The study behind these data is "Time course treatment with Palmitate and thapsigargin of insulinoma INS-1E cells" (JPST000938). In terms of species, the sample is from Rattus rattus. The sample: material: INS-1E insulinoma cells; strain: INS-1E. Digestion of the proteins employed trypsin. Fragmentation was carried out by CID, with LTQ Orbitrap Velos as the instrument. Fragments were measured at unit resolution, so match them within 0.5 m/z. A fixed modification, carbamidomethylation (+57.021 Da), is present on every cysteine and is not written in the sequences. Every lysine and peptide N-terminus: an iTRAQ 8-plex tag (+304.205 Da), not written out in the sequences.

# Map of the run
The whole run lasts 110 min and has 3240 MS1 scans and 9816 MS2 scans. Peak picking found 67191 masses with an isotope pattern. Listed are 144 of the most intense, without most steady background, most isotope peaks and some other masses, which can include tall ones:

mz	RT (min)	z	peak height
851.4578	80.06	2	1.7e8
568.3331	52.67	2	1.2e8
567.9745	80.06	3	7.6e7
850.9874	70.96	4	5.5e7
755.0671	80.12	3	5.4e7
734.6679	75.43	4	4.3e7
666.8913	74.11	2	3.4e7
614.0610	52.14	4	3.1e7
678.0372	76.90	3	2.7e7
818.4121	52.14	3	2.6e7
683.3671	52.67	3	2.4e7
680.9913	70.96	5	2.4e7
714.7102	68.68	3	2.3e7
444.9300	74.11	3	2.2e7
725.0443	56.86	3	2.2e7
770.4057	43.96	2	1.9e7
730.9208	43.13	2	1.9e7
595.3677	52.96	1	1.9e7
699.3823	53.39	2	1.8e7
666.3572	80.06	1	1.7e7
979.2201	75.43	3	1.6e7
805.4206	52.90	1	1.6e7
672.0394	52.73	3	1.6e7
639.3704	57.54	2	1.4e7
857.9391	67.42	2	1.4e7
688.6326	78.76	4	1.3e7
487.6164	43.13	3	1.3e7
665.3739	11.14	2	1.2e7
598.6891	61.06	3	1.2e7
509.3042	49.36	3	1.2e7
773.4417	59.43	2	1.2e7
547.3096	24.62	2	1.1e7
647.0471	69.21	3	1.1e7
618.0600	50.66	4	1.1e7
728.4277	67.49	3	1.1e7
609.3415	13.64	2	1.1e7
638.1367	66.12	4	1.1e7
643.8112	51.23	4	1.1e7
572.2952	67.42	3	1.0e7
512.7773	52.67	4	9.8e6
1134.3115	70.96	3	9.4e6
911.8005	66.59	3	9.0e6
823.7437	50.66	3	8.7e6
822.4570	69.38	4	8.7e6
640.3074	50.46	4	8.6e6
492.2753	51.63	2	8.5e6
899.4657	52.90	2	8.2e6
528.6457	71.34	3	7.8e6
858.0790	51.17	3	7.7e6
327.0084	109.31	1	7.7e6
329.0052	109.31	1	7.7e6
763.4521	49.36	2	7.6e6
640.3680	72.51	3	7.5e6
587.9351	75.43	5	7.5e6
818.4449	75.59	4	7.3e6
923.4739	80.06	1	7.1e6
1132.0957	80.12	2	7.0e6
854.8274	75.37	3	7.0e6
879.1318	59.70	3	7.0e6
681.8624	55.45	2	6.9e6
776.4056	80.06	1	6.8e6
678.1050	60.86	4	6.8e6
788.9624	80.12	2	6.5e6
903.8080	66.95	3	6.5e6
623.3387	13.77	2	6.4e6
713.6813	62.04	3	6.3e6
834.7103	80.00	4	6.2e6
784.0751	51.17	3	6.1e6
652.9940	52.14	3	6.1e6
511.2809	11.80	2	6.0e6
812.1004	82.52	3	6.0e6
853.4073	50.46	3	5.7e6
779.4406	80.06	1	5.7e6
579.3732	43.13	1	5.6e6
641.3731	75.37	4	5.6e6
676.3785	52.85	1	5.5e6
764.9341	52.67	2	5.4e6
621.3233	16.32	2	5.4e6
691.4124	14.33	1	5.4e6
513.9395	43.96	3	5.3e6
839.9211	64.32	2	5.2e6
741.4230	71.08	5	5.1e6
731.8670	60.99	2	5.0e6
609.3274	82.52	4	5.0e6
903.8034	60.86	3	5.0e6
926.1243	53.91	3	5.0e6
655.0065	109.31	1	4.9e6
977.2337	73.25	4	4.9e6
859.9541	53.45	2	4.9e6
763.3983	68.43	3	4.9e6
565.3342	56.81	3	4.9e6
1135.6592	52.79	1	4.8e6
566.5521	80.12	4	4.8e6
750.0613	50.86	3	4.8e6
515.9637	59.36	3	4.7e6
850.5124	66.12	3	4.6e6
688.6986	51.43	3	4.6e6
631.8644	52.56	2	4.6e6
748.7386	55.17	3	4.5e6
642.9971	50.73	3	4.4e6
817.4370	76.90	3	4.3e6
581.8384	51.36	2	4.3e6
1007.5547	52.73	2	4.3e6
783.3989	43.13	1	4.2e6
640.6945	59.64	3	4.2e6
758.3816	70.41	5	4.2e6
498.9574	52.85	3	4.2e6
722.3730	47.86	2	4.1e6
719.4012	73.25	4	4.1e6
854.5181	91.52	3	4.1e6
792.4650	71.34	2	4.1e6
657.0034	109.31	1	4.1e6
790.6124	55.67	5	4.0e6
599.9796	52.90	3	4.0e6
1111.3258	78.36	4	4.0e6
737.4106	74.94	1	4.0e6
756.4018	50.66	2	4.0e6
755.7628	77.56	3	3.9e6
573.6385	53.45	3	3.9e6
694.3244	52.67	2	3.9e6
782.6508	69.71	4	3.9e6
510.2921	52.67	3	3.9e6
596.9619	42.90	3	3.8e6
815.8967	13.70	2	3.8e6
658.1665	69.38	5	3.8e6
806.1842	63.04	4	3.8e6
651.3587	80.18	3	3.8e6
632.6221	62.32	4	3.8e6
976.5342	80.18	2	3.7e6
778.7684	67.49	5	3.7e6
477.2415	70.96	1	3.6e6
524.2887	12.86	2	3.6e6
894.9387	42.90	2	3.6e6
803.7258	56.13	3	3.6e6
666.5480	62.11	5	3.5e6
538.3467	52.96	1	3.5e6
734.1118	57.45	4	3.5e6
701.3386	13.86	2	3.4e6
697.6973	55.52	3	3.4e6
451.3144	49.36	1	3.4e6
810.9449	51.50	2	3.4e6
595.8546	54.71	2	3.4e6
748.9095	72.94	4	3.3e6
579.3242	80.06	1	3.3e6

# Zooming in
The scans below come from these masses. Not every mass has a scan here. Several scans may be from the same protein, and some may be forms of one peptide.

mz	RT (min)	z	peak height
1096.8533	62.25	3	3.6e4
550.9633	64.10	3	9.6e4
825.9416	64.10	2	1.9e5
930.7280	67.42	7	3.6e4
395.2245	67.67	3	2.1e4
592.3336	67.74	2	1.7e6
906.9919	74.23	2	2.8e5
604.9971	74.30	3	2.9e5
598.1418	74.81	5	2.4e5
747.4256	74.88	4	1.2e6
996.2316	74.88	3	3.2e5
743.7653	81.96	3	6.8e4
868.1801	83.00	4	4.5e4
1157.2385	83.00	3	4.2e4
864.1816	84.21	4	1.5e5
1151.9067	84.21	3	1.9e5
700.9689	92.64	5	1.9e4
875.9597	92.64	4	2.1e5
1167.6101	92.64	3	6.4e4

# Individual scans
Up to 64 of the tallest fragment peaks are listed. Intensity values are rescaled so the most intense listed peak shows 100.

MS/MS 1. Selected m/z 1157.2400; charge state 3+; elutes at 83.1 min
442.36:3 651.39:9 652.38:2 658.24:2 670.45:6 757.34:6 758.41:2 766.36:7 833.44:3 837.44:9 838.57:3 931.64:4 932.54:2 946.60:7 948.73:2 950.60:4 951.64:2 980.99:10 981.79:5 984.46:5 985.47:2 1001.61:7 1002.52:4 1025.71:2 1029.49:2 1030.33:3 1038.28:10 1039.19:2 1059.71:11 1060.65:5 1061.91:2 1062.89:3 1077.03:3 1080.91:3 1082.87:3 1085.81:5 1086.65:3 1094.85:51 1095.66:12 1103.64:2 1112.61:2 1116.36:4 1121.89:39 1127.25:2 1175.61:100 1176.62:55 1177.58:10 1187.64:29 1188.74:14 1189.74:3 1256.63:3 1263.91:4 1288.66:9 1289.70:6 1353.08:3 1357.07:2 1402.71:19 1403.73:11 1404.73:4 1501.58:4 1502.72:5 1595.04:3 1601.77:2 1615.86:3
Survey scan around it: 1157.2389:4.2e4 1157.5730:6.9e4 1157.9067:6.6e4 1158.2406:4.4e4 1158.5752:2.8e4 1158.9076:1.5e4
Marked peaks: y_5 (651.39); y_6 +D (766.36); y_7 +A (837.44); y_8 +L (950.60); y_10 +PQ (1175.61); y_11 +I (1288.66); y_12 +N (1402.71); y_14 +NV (1615.86); b_1 +H (442.36); b_3 +LD (670.45); b_4 +Y (833.44); b_5 +L (946.60); b_6 +I (1059.71); b_7 +Q (1187.64); y_7 isotope (838.57); y_8 isotope (951.64); y_10 isotope (1176.62); b_7 isotope (1188.74); y_11 isotope (1289.70); y_12 isotope (1403.73)
Best match: HLDYLIQCTNEM[Dioxidation]NVNIPQLADSLFER
Confidence in the match: 85%
From: Phosphatidylinositol binding clathrin assembly protein (Picalm, A0A0G2JTT2, Rattus norvegicus)

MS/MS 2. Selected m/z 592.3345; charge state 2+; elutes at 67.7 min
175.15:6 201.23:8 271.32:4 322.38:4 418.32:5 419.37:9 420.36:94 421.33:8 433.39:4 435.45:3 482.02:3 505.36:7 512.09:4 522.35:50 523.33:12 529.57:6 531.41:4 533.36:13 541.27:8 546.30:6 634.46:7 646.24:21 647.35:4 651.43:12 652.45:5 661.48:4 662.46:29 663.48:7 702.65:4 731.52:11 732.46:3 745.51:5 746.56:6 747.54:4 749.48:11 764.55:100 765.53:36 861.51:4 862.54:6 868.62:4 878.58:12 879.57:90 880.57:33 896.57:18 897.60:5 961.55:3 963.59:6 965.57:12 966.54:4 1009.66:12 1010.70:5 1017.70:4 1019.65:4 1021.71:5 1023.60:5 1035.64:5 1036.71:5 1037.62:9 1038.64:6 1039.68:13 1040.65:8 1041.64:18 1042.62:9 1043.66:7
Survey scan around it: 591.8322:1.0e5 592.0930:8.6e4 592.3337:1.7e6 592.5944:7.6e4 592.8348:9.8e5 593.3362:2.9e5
Marked peaks: y_1 +R (175.15); y_3 +FL (435.45); y_4 +S (522.35); y_5 +E (651.43); y_6 +L (764.55); b_1 +D (420.36); b_2 +L (533.36); b_3 +E (662.46); b_4 +S (749.48); b_5 +F (896.57); b_6 +L (1009.66); y_2-NH3 (271.32); y_3-NH3 (418.32); y_6-H2O (746.56); b_4-H2O (731.52); b_5-H2O (878.58); b_1 isotope (421.33); y_4 isotope (523.33); y_5 isotope (652.45); b_3 isotope (663.48); b_4-H2O isotope (732.46); y_6 isotope (765.53); b_5 isotope (897.60); b_6 isotope (1010.70)
Best match: DLESFLR
Confidence in the match: 99%
From: Microtubule-actin cross-linking factor 1 (Macf1, D3ZHV2, Rattus norvegicus)

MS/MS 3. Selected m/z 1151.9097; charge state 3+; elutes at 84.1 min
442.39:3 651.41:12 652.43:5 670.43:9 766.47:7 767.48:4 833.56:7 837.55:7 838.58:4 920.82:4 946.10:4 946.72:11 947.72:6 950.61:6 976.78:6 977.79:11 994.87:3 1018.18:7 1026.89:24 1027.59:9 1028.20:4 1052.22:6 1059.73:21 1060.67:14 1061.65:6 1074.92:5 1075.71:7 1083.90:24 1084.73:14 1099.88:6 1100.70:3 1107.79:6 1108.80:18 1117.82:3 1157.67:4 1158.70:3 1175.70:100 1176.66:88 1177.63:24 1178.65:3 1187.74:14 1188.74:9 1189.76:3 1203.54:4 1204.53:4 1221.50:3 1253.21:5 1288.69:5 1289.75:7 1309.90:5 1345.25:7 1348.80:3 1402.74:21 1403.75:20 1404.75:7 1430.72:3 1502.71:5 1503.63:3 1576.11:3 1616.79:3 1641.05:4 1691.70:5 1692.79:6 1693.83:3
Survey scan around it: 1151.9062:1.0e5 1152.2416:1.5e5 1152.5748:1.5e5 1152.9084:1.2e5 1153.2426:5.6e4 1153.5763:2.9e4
Against scan 1, this peptide measures about 15.99 Da lighter. The peaks in common include that scan's b_6, b_7, y_5, y_6, y_7, y_8, y_10 and y_11.
Marked peaks: y_5 (651.41); y_6 +D (766.47); y_7 +A (837.55); y_8 +L (950.61); y_10 +PQ (1175.70); y_11 +I (1288.69); b_1 +H (442.39); b_3 +LD (670.43); b_4 +Y (833.56); b_6 +LI (1059.73); b_7 +Q (1187.74); b_14++ (1026.89); b_15++ +N (1083.90); b_24++ (1576.11); y_10-H2O (1157.67); y_16++ or b_5 (946.72); y_6 isotope (767.48); y_7 isotope (838.58); y_10 isotope (1176.66)
Best match: HLDYLIQCTNEM[Oxidation]NVNIPQLADSLFER
Confidence in the match: 99%
From: Phosphatidylinositol binding clathrin assembly protein (Picalm, A0A0G2JTT2, Rattus norvegicus)

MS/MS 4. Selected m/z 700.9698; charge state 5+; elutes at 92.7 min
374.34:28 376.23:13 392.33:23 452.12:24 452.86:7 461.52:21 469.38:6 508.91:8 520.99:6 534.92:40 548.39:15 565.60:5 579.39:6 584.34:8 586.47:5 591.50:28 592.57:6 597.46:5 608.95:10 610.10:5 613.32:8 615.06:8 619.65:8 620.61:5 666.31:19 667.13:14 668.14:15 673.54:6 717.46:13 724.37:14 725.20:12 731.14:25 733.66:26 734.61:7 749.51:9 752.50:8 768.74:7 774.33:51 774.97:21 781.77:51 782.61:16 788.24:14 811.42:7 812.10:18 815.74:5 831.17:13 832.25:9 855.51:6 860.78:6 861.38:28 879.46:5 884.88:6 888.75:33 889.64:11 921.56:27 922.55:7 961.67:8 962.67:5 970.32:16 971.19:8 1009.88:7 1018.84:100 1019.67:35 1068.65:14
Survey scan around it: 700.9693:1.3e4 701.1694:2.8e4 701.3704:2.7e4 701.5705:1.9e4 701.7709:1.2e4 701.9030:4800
Marked peaks: y_3 +FFR (469.38); y_4 +D (584.34); y_5++ +K (508.91); y_7++ +SI (608.95); y_9++ +ED (731.14); y_11++ +VT (831.17); y_12++ +D (888.75); y_13++ +Y (970.32); y_14++ +P (1018.84); y_17+++ +GNL (774.33); y_18+++ +L (812.10); b_1 +S (392.33); b_3 +PP (586.47); b_4 +Y (749.51); b_6 +TA (921.56); b_7 +F (1068.65); b_7++ (534.92); b_12++ or y_10++ (781.77); b_6 isotope (922.55)
Best match: SPPYTAFLGNLPYDVTEDSIKDFFR
Confidence in the match: 99%
From: Eukaryotic translation initiation factor 4B (Eif4b, Q5RKG9, Rattus norvegicus)

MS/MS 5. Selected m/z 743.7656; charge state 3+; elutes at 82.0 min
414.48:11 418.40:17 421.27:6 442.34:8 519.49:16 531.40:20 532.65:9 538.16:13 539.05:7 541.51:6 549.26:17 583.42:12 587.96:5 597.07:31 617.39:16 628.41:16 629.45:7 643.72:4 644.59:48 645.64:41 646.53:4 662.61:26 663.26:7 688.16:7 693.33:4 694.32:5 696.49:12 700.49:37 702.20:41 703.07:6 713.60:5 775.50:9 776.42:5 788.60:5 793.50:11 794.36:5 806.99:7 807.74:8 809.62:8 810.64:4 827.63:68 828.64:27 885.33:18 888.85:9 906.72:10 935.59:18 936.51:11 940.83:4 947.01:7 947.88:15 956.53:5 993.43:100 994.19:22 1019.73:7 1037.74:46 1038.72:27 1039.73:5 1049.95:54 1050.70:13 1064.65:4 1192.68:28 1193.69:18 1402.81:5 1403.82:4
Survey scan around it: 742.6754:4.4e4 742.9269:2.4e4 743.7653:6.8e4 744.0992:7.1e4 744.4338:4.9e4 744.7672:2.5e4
Marked peaks: y_5 (617.39); y_7 +PL (827.63); y_7++ (414.48); y_9 +PL (1037.74); y_9++ (519.49); y_10++ +Q (583.42); y_14++ (793.50); y_16++ +LI (906.72); b_1 +L (418.40); b_2 +L (531.40); b_3 +I (644.59); b_5 +SG (788.60); b_7 +M[Oxidation]E (1064.65); b_8 +Q (1192.68); b_8++ (597.07); b_10 +PL (1402.81); b_10++ (702.20); b_12++ +PL (806.99); b_13++ +R (885.33); b_15++ +TD (993.43); b_16++ +L (1049.95); y_7-H2O (809.62); y_9-H2O (1019.73); b_8-H2O++ (587.96); b_6 or b_14++ (935.59); y_7-H2O isotope (810.64); y_7 isotope (828.64); y_9 isotope (1038.72); b_8 isotope (1193.69); b_10 isotope (1403.82)
Best match: LLISGM[Oxidation]EQPLPLRTDLI
Confidence in the match: 99%
From: Stimulator of interferon genes protein (Sting1, F1M391, Rattus norvegicus)

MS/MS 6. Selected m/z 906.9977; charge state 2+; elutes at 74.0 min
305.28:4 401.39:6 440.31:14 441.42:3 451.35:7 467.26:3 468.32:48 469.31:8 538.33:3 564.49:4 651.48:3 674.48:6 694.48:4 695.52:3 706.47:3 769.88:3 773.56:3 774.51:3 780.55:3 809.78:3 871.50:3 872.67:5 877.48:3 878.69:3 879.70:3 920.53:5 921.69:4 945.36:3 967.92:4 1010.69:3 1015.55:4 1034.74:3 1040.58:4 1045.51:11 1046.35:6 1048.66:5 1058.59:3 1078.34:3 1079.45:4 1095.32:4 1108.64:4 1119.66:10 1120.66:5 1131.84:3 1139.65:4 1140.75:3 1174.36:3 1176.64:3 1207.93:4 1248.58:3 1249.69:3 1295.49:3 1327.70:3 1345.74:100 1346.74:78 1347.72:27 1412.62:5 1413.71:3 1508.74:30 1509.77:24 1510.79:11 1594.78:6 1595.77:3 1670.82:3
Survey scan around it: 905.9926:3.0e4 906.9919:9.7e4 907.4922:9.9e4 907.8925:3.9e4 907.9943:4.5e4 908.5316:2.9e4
Marked peaks: y_3 +ILR (401.39); y_6 +ASD (674.48); y_7 +V (773.56); y_8 +F (920.53); y_9 +Q (1048.66); y_10 +A (1119.66); y_12 +PE (1345.74); b_1 +Y (468.32); b_3 +PE (694.48); b_6 +AQF (1040.58); b_7 +V (1139.65); b_10 +ASD (1412.62); y_12-H2O (1327.70); b_11-NH3 (1508.74); a_1 (440.31); b_1 isotope (469.31); y_10 isotope (1120.66); b_7 isotope (1140.75); y_12 isotope (1346.74); b_10 isotope (1413.71); b_11-NH3 isotope (1509.77)
Best match: YPEAQFVASDILR
Confidence in the match: 90%
From: DnaJ homolog subfamily C member 7 (Dnajc7, A0A0G2K435, Rattus norvegicus)

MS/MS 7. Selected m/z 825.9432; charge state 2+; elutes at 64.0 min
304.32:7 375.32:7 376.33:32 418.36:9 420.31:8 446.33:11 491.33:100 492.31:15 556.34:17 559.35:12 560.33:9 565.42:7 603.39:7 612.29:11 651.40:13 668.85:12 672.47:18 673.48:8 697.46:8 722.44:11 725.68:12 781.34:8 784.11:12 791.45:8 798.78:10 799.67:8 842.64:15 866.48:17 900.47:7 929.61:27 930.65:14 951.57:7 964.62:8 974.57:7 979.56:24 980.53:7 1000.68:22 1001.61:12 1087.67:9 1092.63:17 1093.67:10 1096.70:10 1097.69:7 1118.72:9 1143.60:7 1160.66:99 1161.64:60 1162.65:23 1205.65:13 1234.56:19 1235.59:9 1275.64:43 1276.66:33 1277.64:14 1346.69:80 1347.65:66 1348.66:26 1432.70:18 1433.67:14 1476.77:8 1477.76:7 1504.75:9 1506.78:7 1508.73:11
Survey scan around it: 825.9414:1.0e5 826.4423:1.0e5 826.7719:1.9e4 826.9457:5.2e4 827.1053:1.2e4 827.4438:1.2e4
Marked peaks: y_2 +ER (304.32); y_3 +A (375.32); y_4 +A (446.33); y_5 +L (559.35); y_6 +L (672.47); y_8 +GI (842.64); y_9 +S (929.61); y_10 +A (1000.68); y_11 +C (1160.66); y_12 +D (1275.64); b_1 +A (376.33); b_2 +D (491.33); b_3 +C (651.40); b_4 +A (722.44); b_6 +SG (866.48); b_7 +I (979.56); b_8 +L (1092.63); b_9 +L (1205.65); b_12 +AAE (1476.77); y_11-NH3 (1143.60); b_5-H2O (791.45); a_5 (781.34); a_7 (951.57); b_2 isotope (492.31); y_6 isotope (673.48); y_9 isotope (930.65); b_7 isotope (980.53); y_10 isotope (1001.61); b_8 isotope (1093.67); y_11 isotope (1161.64); b_12 isotope (1477.76)
Best match: ADCASGILLAAER
Confidence in the match: 99%
From: AP-1 complex subunit gamma (Ap1g2, A6KGZ0, Rattus norvegicus)

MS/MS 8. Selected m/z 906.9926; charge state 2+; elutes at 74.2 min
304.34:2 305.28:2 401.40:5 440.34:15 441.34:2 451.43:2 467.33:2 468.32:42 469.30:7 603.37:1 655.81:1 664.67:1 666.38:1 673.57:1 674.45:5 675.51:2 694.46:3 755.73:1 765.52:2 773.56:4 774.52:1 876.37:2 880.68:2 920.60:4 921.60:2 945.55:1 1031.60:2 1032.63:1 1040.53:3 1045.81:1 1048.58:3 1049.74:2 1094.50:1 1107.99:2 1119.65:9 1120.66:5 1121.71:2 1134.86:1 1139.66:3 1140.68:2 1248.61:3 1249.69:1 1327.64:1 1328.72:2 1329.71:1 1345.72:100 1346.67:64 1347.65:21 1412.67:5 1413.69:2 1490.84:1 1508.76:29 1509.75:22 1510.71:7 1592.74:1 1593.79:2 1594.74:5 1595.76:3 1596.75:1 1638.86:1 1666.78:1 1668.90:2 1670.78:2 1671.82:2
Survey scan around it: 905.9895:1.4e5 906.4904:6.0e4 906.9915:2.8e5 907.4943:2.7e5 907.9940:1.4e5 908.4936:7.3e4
Same precursor as scan 6 and at about the same time. Shared peaks include that scan's b_10, y_3, y_6, y_7, y_8, y_9, y_10 and y_12.
Marked peaks: y_3 +ILR (401.40); y_5 +SD (603.37); y_6 +A (674.45); y_7 +V (773.56); y_8 +F (920.60); y_9 +Q (1048.58); y_10 +A (1119.65); y_11 +E (1248.61); y_12 +P (1345.72); b_1 +Y (468.32); b_3 +PE (694.46); b_6 +AQF (1040.53); b_7 +V (1139.66); b_10 +ASD (1412.67); b_12 +IL (1638.86); y_12-NH3 (1328.72); b_11-NH3 (1508.76); a_1 (440.34); b_1 isotope (469.30); y_6 isotope (675.51); y_7 isotope (774.52); y_8 isotope (921.60); y_9 isotope (1049.74); y_10 isotope (1120.66); b_7 isotope (1140.68); y_11 isotope (1249.69); y_12-NH3 isotope (1329.71); y_12 isotope (1346.67); b_10 isotope (1413.69); b_11-NH3 isotope (1509.75)
Best match: YPEAQFVASDILR
Confidence in the match: 99%
From: DnaJ homolog subfamily C member 7 (Dnajc7, A0A0G2K435, Rattus norvegicus)

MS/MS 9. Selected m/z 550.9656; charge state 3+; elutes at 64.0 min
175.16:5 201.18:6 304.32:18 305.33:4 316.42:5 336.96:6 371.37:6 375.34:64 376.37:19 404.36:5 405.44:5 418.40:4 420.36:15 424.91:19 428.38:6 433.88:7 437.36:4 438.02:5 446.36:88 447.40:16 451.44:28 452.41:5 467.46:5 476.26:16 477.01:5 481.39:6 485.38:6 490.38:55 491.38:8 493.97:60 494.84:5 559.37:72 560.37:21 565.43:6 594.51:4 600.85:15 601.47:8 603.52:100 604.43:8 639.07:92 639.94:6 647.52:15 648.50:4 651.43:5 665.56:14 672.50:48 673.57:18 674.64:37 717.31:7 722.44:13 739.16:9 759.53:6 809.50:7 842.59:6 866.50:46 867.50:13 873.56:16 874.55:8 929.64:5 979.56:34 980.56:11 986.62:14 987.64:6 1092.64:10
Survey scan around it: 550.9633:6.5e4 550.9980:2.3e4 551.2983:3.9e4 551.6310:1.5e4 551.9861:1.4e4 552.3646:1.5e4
The same neutral mass as scan 7, at another charge and at about the same time. The peaks in common include scan 7's b_8, y_2, y_3, y_4, y_5, y_6, y_8 and y_9.
Marked peaks: y_1 +R (175.16); y_2 +E (304.32); y_3 +A (375.34); y_4 +A (446.36); y_5 +L (559.37); y_6 +L (672.50); y_6++ (336.96); y_8 +GI (842.59); y_9 +S (929.64); b_3 +ADC (651.43); b_4 +A (722.44); b_5 +S (809.50); b_6 +G (866.50); b_6++ (433.88); b_7 +I (979.56); b_7++ (490.38); b_8 +L (1092.64); b_9++ +L (603.52); b_10++ +A (639.07); b_11++ +A (674.64); b_12++ +E (739.16); y_4-H2O (428.38); b_6-H2O++ (424.91); b_7-H2O++ (481.39); b_9-H2O++ (594.51); b_11-H2O++ (665.56); y_4 isotope (447.40); y_5 isotope (560.37); y_6 isotope (673.57); b_6 isotope (867.50); b_7 isotope (980.56)
Best match: ADCASGILLAAER
Confidence in the match: 99%
From: AP-1 complex subunit gamma (Ap1g2, A6KGZ0, Rattus norvegicus)

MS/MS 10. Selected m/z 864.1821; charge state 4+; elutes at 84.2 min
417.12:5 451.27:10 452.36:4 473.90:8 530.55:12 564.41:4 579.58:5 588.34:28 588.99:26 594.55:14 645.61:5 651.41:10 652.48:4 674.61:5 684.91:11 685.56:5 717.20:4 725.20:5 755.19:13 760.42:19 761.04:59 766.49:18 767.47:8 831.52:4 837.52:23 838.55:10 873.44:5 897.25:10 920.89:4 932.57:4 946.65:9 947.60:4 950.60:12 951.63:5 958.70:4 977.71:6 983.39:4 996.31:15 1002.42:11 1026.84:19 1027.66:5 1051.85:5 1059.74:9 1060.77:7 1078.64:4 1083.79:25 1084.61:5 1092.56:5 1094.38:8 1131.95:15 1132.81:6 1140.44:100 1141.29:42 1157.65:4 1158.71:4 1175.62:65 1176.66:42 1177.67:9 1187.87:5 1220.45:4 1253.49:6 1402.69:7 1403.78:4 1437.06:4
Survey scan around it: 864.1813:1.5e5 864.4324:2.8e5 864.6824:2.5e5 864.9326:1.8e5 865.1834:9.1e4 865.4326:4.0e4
Same neutral mass as scan 3, in a different charge state and at about the same time. Recurring here: that scan's b_7, b_14++, b_15++, y_5, y_6, y_7, y_8 and y_10.
Marked peaks: y_3 +FER (451.27); y_4 +L (564.41); y_5 +S (651.41); y_6 +D (766.49); y_7 +A (837.52); y_8 +L (950.60); y_9 +Q (1078.64); y_10 +P (1175.62); y_10++ (588.34); b_5 (946.65); b_5++ (473.90); b_6 +I (1059.74); b_6++ (530.55); b_7 +Q (1187.87); b_7++ (594.55); b_8++ +C (674.61); b_14++ (1026.84); b_15++ +N (1083.79); b_16++ +I (1140.44); y_8-H2O (932.57); y_10-H2O (1157.65); y_3 isotope (452.36); y_6 isotope (767.47); y_7 isotope (838.55); b_5 isotope (947.60); y_8 isotope (951.63); b_6 isotope (1060.77); y_10 isotope (1176.66)
Best match: HLDYLIQCTNEM[Oxidation]NVNIPQLADSLFER
Confidence in the match: 99%
From: Phosphatidylinositol binding clathrin assembly protein (Picalm, A0A0G2JTT2, Rattus norvegicus)

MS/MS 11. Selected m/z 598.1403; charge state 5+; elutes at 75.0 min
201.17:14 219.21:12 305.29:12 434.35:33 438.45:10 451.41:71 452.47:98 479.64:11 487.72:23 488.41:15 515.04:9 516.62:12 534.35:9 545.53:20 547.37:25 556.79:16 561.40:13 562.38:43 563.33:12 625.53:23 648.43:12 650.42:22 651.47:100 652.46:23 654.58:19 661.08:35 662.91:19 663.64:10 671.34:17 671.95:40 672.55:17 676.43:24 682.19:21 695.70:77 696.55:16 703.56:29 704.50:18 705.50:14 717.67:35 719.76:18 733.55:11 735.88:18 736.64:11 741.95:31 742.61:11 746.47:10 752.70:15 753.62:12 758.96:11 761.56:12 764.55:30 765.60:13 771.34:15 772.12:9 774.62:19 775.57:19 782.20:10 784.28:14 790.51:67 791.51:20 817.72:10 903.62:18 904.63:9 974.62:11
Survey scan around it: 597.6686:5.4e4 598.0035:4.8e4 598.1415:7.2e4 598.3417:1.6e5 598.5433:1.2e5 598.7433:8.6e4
Marked peaks: y_1 +K (451.41); y_3 +AE (651.47); y_4 +I (764.55); y_12+++ (671.95); y_13+++ +A (695.70); b_1 +E (434.35); b_2 +L (547.37); b_3 +E (676.43); b_4 +N (790.51); b_5 +L (903.62); b_5++ (452.47); b_6 +A (974.62); b_9++ +AM[Oxidation]D (654.58); b_11++ +LE (775.57); y_2-H2O (562.38); a_3 or y_11+++ (648.43); y_2-H2O isotope (563.33); y_3 isotope (652.46); y_4 isotope (765.60); b_4 isotope (791.51); b_5 isotope (904.63)
Best match: ELENLAAM[Oxidation]DLELQKIAEK
Confidence in the match: 99%
From: Secretogranin-1 (Chgb, O35314, Rattus norvegicus)

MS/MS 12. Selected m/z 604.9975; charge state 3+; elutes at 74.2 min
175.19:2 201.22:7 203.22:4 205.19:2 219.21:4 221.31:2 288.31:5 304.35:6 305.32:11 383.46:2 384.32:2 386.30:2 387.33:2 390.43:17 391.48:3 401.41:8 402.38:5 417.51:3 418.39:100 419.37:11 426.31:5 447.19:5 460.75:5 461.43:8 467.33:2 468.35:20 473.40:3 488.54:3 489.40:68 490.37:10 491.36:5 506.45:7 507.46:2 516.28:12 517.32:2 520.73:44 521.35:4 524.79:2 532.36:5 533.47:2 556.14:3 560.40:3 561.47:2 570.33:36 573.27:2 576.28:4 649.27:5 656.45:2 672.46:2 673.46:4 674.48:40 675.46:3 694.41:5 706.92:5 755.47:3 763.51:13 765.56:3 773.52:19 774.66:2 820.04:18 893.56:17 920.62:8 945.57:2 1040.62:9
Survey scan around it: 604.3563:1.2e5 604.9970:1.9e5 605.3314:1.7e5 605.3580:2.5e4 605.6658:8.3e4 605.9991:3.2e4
Same neutral mass as scan 8, at another charge and at about the same time. Recurring here: scan 8's b_1, b_3, b_6, y_3, y_6, y_7 and y_8.
Marked peaks: y_1 +R (175.19); y_2 +L (288.31); y_3 +I (401.41); y_3++ (201.22); y_6 +ASD (674.48); y_7 +V (773.52); y_8 +F (920.62); y_8++ (460.75); y_10++ +AQ (560.40); y_12++ +PE (673.46); b_1 +Y (468.35); b_3 +PE (694.41); b_4 +A (765.56); b_5 +Q (893.56); b_6 +F (1040.62); b_6++ (520.73); b_7++ +V (570.33); b_10++ +ASD (706.92); b_11++ +I (763.51); b_12++ +L (820.04); y_6-H2O (656.45); y_6 isotope (675.46); y_7 isotope (774.66)
Best match: YPEAQFVASDILR
Confidence in the match: 99%
From: DnaJ homolog subfamily C member 7 (Dnajc7, A0A0G2K435, Rattus norvegicus)

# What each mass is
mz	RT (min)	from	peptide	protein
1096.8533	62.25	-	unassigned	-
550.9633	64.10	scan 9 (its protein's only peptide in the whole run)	ADCASGILLAAER	Ap1g2 (rests on one peptide)
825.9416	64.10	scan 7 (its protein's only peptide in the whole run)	ADCASGILLAAER	Ap1g2 (rests on one peptide)
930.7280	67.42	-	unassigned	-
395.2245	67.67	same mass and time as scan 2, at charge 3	DLESFLR	Macf1
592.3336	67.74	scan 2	DLESFLR	Macf1
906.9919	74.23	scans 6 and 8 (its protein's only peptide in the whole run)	YPEAQFVASDILR	Dnajc7 (rests on one peptide)
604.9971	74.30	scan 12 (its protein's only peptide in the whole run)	YPEAQFVASDILR	Dnajc7 (rests on one peptide)
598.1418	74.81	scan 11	ELENLAAM[Oxidation]DLELQKIAEK	Chgb
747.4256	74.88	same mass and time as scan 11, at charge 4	ELENLAAM[Oxidation]DLELQKIAEK	Chgb
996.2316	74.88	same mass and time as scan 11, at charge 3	ELENLAAM[Oxidation]DLELQKIAEK	Chgb
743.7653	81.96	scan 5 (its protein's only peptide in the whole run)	LLISGM[Oxidation]EQPLPLRTDLI	Sting1 (rests on one peptide)
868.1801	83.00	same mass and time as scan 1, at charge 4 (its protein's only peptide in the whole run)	HLDYLIQCTNEM[Dioxidation]NVNIPQLADSLFER	Picalm (rests on one peptide)
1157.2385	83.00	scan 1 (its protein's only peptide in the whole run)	HLDYLIQCTNEM[Dioxidation]NVNIPQLADSLFER	Picalm (rests on one peptide)
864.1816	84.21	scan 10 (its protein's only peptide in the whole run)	HLDYLIQCTNEM[Oxidation]NVNIPQLADSLFER	Picalm (rests on one peptide)
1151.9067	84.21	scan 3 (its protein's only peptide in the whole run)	HLDYLIQCTNEM[Oxidation]NVNIPQLADSLFER	Picalm (rests on one peptide)
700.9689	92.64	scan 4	SPPYTAFLGNLPYDVTEDSIKDFFR	Eif4b
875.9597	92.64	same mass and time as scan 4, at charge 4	SPPYTAFLGNLPYDVTEDSIKDFFR	Eif4b
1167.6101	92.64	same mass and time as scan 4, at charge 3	SPPYTAFLGNLPYDVTEDSIKDFFR	Eif4b